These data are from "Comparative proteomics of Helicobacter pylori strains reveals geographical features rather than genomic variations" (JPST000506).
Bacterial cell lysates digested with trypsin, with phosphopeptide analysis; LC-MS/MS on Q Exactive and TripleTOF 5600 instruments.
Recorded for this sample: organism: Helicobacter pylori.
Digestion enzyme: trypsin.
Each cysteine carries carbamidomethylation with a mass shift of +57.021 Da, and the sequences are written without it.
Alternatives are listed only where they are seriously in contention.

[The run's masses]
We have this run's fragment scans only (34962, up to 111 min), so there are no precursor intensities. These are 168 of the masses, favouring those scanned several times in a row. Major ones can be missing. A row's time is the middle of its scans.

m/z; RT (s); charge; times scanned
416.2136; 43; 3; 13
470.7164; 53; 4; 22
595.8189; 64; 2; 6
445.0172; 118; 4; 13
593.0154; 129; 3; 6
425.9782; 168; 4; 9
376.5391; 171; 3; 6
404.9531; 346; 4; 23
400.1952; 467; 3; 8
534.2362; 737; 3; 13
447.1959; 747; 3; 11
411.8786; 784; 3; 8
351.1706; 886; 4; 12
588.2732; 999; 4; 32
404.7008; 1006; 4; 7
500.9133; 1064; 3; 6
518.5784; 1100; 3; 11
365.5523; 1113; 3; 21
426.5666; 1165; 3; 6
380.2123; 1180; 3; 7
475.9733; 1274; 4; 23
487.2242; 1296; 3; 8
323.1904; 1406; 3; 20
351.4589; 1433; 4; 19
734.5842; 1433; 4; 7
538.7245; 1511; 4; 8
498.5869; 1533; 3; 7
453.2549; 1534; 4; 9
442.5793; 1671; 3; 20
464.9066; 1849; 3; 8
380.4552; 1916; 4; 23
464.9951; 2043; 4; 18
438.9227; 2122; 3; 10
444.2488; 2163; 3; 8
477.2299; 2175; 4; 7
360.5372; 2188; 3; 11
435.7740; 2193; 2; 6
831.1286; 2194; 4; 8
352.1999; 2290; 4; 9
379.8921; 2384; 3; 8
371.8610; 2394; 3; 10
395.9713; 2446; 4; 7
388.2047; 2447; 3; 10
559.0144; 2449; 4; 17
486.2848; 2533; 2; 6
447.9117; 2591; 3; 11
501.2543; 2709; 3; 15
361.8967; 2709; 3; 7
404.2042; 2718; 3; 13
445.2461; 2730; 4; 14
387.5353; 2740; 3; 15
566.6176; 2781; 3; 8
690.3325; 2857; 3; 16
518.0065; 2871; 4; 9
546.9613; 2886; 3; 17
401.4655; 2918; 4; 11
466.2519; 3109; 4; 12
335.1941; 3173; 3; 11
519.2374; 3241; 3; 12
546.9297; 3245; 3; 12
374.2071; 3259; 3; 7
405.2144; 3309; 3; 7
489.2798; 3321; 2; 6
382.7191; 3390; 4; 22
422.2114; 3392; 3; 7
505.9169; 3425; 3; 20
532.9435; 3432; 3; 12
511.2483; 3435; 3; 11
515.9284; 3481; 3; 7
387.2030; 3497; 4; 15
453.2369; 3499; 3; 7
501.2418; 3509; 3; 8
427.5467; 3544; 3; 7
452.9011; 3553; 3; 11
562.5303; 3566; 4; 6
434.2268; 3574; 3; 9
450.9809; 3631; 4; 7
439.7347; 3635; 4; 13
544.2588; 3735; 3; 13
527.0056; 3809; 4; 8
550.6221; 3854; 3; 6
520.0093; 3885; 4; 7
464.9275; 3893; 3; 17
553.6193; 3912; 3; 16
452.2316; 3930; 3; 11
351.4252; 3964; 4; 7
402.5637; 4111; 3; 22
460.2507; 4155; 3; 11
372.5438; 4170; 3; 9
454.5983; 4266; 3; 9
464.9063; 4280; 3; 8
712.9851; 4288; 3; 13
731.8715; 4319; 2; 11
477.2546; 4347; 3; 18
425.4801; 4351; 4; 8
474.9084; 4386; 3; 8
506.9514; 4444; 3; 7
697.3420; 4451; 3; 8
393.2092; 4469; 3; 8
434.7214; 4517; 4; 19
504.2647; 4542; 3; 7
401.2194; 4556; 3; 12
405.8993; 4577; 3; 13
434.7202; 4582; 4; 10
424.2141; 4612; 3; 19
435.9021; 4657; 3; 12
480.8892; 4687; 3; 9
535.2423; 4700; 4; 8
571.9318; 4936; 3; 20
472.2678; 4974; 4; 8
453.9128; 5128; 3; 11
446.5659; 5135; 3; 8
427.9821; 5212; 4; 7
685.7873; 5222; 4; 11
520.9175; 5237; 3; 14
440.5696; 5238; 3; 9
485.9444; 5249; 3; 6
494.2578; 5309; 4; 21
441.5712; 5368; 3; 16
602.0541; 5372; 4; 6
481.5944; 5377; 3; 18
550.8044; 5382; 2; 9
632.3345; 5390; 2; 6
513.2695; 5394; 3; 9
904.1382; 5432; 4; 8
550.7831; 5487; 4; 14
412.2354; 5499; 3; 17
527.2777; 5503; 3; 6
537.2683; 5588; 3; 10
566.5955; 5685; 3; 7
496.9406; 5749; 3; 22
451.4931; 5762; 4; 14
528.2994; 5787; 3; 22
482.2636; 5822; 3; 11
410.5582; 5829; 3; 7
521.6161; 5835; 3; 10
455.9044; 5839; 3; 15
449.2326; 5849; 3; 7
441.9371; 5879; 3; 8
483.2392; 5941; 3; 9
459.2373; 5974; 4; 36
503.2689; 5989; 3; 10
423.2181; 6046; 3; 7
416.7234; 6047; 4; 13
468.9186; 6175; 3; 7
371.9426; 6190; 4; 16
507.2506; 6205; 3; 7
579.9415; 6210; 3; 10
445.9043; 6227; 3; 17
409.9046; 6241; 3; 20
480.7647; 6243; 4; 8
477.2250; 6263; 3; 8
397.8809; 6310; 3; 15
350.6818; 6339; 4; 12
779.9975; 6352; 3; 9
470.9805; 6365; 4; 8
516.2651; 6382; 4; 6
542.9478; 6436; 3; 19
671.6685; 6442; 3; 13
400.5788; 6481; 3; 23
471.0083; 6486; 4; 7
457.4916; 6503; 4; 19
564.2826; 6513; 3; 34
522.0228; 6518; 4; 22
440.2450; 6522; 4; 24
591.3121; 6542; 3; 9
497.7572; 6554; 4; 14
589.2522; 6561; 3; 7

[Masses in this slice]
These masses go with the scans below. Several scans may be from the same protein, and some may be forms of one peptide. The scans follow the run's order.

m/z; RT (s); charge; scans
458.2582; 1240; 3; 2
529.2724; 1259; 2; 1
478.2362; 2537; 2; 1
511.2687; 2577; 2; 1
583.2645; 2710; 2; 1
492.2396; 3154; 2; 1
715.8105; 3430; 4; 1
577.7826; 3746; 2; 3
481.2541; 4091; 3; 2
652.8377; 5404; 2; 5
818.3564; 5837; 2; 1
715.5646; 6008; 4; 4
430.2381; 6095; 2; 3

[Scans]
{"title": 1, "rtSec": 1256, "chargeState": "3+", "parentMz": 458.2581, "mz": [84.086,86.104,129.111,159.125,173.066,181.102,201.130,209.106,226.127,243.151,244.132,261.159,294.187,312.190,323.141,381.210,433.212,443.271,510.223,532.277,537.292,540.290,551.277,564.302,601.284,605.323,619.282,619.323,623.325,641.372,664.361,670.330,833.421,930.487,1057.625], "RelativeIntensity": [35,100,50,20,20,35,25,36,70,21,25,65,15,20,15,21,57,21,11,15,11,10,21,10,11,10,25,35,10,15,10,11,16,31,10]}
What it could be: {"LSNKPTISVGDNK": "very strong"}
Matched peaks:
201.130	b(2)
244.132	y(2)-NH3
261.159	y(2)
433.212	y(4)
443.271	b(4)
532.277	y(5)
601.284	y(6)-H2O
605.323	b(12)-NH3^2
619.323	y(6)
641.372	b(6)
833.421	y(8)
930.487	y(9)

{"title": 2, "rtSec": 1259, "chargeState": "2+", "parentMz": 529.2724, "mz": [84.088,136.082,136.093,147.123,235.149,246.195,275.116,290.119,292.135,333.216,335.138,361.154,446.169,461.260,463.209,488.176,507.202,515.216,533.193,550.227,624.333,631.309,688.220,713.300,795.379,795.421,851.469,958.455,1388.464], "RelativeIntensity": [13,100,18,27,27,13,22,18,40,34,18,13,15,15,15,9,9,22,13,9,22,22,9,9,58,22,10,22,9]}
What it could be: {"VYGNYQSVK": "strong"}
Matched peaks:
333.216	y(3)
624.333	y(5)
958.455	y(8)

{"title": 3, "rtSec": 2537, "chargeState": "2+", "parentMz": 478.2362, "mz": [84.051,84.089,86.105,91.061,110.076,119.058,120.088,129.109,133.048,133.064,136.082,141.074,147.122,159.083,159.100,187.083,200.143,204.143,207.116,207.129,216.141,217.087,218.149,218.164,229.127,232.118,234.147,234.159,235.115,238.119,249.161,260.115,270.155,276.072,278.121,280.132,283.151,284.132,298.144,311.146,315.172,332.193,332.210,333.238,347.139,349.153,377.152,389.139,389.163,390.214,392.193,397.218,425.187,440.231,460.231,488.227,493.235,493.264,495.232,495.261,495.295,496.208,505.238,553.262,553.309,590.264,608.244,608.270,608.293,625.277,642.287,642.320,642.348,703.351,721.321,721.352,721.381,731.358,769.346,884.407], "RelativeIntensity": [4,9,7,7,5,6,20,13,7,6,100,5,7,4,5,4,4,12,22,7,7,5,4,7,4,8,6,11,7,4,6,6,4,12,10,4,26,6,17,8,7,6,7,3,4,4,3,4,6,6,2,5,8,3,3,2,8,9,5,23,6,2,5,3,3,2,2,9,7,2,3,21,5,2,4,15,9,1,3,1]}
What it could be: {"AYLDCVSK": "strong"}
Matched peaks:
207.116	a(2)
234.147	y(2)
238.119	y(4)-H2O^2
493.235	y(4)
590.264	y(5)-H2O
608.270	y(5)
703.351	y(6)-H2O
721.352	y(6)
884.407	y(7)

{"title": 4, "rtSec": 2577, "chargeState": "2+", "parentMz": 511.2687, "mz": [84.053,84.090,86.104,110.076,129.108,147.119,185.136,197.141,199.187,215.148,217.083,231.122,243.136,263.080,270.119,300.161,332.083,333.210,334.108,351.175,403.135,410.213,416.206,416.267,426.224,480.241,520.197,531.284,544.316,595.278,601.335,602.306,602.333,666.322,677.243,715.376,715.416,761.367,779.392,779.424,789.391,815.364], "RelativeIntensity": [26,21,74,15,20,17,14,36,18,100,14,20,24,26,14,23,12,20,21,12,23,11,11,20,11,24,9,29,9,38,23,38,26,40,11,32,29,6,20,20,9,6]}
What it could be: {"ELLADM[Oxidation]SVK": "very strong"}
Matched peaks:
243.136	b(2)
333.210	y(3)
480.241	y(4)
595.278	y(5)
666.322	y(6)
779.392	y(7)

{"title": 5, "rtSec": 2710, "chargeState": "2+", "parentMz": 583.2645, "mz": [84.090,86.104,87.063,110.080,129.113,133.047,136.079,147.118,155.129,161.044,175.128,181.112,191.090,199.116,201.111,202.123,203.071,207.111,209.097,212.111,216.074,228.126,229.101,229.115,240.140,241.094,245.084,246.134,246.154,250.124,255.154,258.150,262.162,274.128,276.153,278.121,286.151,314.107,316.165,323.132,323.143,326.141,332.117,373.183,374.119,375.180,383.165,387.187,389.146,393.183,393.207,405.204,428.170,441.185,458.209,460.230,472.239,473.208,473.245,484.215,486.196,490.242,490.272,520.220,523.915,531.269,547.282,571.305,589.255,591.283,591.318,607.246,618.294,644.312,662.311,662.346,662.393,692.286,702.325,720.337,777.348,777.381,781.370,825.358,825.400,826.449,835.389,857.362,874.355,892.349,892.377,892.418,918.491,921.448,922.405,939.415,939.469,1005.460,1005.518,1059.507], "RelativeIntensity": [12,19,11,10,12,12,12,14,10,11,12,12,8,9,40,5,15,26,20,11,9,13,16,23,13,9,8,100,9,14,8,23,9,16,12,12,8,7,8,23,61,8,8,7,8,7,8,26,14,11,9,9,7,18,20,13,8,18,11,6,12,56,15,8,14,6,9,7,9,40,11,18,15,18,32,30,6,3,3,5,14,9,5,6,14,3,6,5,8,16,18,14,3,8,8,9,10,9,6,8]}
What it could be: {"CLDGLSDEEK": "strong"}
Matched peaks:
258.150	y(2)-H2O
276.153	y(2)
387.187	y(3)-H2O
389.146	b(3)
405.204	y(3)
520.220	y(4)
589.255	y(5)-H2O
607.246	y(5)
702.325	y(6)-H2O
720.337	y(6)
777.348	y(7)
874.355	y(8)-H2O
892.377	y(8)
1005.460	y(9)

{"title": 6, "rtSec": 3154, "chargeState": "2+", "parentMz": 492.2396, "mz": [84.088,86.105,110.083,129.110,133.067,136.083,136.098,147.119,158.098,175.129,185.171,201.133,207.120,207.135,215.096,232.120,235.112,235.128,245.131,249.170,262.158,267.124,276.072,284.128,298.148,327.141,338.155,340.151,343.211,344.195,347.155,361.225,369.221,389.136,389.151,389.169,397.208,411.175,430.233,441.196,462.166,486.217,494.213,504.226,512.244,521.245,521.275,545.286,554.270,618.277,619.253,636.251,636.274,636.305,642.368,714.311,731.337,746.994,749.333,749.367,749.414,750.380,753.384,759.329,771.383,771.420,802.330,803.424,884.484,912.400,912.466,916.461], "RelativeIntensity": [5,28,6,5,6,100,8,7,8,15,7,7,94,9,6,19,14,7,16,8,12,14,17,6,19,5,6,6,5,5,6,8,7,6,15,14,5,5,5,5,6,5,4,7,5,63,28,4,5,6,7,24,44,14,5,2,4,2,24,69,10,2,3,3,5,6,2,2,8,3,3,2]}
What it could be: {"AYLDCVSR": "very strong"}
Matched peaks:
235.112	b(2)
245.131	y(2)-NH3
262.158	y(2)
343.211	y(3)-H2O
344.195	y(3)-NH3
361.225	y(3)
389.151	internal LDC
462.166	internal DCVS
504.226	y(4)-NH3
521.245	y(4)
618.277	y(5)-H2O
619.253	y(5)-NH3
636.274	y(5)
731.337	y(6)-H2O
749.367	y(6)

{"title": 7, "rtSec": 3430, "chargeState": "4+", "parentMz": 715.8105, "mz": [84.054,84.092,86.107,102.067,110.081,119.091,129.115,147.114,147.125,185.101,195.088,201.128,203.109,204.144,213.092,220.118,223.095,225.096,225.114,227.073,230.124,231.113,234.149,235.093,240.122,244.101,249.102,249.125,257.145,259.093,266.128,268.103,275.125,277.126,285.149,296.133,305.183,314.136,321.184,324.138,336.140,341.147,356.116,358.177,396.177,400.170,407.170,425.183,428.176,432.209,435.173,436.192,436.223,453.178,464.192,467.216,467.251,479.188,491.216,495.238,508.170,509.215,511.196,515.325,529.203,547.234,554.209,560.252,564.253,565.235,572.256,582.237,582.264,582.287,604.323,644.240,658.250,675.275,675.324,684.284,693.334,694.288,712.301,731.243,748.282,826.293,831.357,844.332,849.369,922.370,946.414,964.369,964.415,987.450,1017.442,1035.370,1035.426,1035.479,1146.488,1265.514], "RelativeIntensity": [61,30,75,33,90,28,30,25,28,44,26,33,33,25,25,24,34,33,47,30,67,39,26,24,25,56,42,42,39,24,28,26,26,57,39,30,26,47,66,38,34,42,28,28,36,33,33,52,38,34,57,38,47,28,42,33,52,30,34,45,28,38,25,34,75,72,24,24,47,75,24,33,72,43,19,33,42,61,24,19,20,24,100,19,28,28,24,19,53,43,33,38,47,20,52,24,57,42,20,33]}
What it could be: {"TQQHSPQDLSNEETTEAN[Deamidated]HFEDSSK": "strong"}
Matched peaks:
147.114	y(1)
234.149	y(2)
341.147	b(3)-NH3
358.177	b(3)
425.183	y(7)^2
428.176	internal SPQD
495.238	b(4)
509.215	y(9)-H2O^2
529.203	internal N[Deamidated]HFE
547.234	y(5)-H2O
564.253	b(5)-H2O
565.235	b(5)-NH3
582.264	b(5)
675.275	y(12)-NH3^2
712.301	y(6)
831.357	y(7)-H2O
849.369	y(7)
964.415	y(8)
1017.442	y(9)-H2O
1035.426	y(9)
1035.479	b(9)
1146.488	y(10)-H2O
1265.514	y(11)

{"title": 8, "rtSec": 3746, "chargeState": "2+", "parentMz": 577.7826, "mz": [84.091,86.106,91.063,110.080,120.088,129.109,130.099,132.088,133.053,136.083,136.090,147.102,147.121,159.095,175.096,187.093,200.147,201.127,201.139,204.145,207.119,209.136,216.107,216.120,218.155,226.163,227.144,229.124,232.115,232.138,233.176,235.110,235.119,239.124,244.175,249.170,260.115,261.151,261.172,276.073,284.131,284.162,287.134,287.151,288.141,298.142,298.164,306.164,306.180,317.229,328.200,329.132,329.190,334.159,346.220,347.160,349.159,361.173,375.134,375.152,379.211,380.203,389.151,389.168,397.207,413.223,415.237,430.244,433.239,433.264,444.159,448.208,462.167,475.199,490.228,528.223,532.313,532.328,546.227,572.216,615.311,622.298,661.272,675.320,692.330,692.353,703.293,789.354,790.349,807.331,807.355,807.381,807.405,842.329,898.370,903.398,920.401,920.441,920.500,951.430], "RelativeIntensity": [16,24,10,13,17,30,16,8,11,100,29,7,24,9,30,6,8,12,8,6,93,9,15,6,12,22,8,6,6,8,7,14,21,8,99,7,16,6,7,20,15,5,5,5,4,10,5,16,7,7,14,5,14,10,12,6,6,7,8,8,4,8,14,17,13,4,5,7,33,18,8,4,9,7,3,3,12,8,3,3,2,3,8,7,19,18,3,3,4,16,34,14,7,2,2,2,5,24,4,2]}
What it could be: {"AYLDCVSQAK": "strong"}
Matched peaks:
235.110	b(2)
415.237	y(4)-H2O
433.239	y(4)
532.313	y(5)
675.320	y(6)-NH3
692.330	y(6)
789.354	y(7)-H2O
790.349	y(7)-NH3
807.355	y(7)
920.441	y(8)

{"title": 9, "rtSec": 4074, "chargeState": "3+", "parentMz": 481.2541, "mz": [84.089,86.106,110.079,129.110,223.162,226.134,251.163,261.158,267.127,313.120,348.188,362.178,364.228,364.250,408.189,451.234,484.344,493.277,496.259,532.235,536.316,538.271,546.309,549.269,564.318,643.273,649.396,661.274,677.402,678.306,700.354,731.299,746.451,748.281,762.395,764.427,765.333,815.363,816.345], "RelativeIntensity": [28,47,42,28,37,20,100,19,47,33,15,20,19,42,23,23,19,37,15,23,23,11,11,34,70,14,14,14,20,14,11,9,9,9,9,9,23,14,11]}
What it could be: {"LHIEALSENSSNK": "very strong"}
Matched peaks:
261.158	y(2)
348.188	y(3)
364.228	b(3)
451.234	internal HIEA
493.277	b(4)
532.235	y(5)-NH3
536.316	a(5)
546.309	b(5)-H2O
549.269	y(5)
564.318	b(5)
661.274	y(6)-NH3
677.402	b(6)
678.306	y(6)
764.427	b(7)
765.333	y(7)

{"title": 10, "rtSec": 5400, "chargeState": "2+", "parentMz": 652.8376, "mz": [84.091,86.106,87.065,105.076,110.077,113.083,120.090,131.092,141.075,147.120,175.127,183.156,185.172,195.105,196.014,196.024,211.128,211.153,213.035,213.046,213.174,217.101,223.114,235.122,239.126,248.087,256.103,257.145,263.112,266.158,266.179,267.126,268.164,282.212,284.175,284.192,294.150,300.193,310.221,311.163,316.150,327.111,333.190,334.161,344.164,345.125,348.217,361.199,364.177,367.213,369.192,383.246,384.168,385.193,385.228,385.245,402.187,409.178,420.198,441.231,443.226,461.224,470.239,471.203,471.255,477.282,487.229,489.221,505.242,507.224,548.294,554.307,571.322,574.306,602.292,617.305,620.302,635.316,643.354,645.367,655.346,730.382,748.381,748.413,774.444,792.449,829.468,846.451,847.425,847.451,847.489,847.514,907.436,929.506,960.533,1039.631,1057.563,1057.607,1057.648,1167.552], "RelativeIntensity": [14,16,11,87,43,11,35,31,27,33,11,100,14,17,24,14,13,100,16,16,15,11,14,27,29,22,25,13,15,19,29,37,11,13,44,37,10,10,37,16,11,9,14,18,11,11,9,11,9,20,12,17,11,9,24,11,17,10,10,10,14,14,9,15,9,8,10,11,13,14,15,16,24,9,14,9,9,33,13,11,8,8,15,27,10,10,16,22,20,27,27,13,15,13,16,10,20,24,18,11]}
What it could be: {"SCPIVLSYTHK": "strong"}
Matched peaks:
284.175	y(2)
327.111	b(3)-H2O
345.125	b(3)
367.213	y(3)-H2O
617.305	y(5)-H2O
635.316	y(5)
730.382	y(6)-H2O
748.413	y(6)
829.468	y(7)-H2O
847.451	y(7)
960.533	y(8)
1057.607	y(9)

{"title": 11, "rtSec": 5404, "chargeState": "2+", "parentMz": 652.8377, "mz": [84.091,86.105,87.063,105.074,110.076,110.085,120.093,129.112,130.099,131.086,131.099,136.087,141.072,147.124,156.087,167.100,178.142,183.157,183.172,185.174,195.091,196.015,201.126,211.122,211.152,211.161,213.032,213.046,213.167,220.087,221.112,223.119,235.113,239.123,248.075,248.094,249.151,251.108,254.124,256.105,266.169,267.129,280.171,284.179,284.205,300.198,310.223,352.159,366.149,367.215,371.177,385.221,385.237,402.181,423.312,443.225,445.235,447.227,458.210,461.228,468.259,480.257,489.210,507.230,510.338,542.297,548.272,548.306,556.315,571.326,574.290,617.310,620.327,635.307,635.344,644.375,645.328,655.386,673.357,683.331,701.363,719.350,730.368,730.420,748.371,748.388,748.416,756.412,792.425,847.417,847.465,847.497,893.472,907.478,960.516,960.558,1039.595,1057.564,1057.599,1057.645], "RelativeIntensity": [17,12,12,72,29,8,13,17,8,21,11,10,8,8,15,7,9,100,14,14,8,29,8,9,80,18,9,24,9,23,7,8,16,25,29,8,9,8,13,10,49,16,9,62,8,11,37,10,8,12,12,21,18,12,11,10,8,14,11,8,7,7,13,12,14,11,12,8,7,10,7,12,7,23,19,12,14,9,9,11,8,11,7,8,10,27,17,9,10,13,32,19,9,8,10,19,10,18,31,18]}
Same precursor as scan 10 and at about the same time. Shared peaks include that scan's y(5), y(7) and y(9).
What it could be: {"SCPIVLSYTHK": "strong"}
Matched peaks:
248.075	b(2)
367.215	y(3)-H2O
385.221	y(3)
458.210	b(4)
617.310	y(5)-H2O
635.307	y(5)
748.388	y(6)
847.465	y(7)
960.558	y(8)
1039.595	y(9)-H2O
1057.599	y(9)

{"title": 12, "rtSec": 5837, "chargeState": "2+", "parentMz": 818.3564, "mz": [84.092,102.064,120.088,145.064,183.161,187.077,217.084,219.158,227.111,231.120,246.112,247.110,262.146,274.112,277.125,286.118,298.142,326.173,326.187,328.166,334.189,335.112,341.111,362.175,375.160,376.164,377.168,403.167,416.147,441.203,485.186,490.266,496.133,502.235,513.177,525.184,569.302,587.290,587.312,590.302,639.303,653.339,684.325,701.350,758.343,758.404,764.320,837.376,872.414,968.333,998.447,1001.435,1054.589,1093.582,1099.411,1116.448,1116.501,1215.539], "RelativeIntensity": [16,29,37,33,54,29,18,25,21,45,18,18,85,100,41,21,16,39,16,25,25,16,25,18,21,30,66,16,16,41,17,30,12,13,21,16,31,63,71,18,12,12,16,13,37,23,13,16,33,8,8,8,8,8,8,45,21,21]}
What it could be: {"SGEFVDENGNPIDDK": "very strong"}
Matched peaks:
246.112	a(3)
286.118	internal NGN
326.173	internal PID
362.175	internal FVD
377.168	y(3)
403.167	b(4)-H2O
441.203	internal PIDD
502.235	b(5)-H2O
569.302	y(5)-H2O
587.312	y(5)
684.325	y(6)-NH3
701.350	y(6)
764.320	b(7)
872.414	y(8)
1001.435	y(9)
1116.501	y(10)
1215.539	y(11)

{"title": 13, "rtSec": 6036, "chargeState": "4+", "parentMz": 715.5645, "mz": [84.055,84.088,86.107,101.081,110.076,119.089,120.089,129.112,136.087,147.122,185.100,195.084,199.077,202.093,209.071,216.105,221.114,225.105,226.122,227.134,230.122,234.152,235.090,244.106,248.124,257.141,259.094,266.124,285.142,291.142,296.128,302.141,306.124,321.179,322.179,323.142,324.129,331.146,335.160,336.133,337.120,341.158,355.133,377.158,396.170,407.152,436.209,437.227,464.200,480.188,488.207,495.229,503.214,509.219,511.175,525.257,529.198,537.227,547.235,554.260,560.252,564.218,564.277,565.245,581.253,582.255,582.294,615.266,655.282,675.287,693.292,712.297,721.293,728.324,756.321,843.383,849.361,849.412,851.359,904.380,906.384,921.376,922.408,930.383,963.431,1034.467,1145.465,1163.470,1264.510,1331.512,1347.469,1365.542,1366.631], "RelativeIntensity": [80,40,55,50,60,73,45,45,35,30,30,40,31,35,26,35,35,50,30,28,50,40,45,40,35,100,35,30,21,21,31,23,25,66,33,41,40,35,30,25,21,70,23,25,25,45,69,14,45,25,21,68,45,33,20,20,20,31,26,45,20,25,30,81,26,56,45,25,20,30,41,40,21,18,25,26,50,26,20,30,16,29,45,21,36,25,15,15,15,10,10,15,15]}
Against scan 7, the neutral mass is about 0.98 Da lighter. Recurring here: scan 7's b(4), b(5) and y(7). Moved by the same mass: scan 7's y(8) to 963.431.
What it could be: {"TQQHSPQDLSNEETTEANHFEDSSK": "strong"}
Matched peaks:
248.124	b(4)^2
321.179	y(3)
436.209	y(4)
495.229	b(4)
509.219	y(9)-NH3^2
547.235	y(5)-H2O
565.245	y(5)
582.255	b(5)
849.361	y(7)
904.380	b(8)-H2O
922.408	b(8)
963.431	y(8)
1034.467	y(9)
1145.465	y(10)-H2O

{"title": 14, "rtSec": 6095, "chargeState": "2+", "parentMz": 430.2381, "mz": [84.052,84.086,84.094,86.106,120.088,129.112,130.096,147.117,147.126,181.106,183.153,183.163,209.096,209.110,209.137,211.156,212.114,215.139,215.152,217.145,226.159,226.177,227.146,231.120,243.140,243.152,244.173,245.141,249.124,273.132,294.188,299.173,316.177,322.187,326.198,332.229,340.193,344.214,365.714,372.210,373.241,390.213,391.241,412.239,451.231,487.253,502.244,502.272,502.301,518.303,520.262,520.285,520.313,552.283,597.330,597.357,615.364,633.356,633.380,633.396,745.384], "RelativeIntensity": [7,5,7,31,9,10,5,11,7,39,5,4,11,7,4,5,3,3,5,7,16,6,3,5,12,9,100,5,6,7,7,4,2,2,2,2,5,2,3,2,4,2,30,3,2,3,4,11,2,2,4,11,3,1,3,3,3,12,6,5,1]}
What it could be: {"EPLEFPK": "very strong"}
Matched peaks:
147.117	y(1)
209.096	b(2)-H2O
226.159	y(2)-H2O
227.146	y(2)-NH3
244.173	y(2)
340.193	b(3)
365.714	y(6)^2
391.241	y(3)
451.231	b(4)-H2O
502.272	y(4)-H2O
520.285	y(4)
615.364	y(5)-H2O

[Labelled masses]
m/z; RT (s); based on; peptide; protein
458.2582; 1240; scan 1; LSNKPTISVGDNK; fenF
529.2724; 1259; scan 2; VYGNYQSVK; Cag pathogenicity island protein (Q75XH1)
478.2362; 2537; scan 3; AYLDCVSK; Cag pathogenicity island protein (Q75XH1)
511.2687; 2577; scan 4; ELLADM[Oxidation]SVK; Cag pathogenicity island protein (Q75XH1)
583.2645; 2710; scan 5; CLDGLSDEEK; Cag pathogenicity island protein (Q75XH1)
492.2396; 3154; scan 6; AYLDCVSR; Cag pathogenicity island protein (Q75XH1)
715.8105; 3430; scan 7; TQQHSPQDLSNEETTEAN[Deamidated]HFEDSSK; a variant or close relative of Cag pathogenicity island protein (Q75XH1)
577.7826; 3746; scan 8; AYLDCVSQAK; Cag pathogenicity island protein (Q75XH1)
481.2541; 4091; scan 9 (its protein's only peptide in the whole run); LHIEALSENSSNK; Cupin (A0A2A6S4W4) (rests on one peptide)
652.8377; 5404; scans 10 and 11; SCPIVLSYTHK; Response regulator (A0AB37V143)
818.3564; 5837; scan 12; SGEFVDENGNPIDDK; Cag pathogenicity island protein (Q75XH1)
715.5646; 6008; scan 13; TQQHSPQDLSNEETTEANHFEDSSK; a variant or close relative of Cag pathogenicity island protein (Q75XH1)
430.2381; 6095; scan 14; EPLEFPK; Response regulator (A0AB37V143)

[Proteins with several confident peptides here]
- Scans 2, 3, 4, 5, 6, 7, 8, 12 and 13: 8 peptides of Cag pathogenicity island protein (HP0527, Q75XH1) or of its close relatives.
- Scans 10, 11 and 14: 2 peptides of Response regulator (EC547_02160, A0AB37V143). These scans cover residues 215-232 of its 298 residues.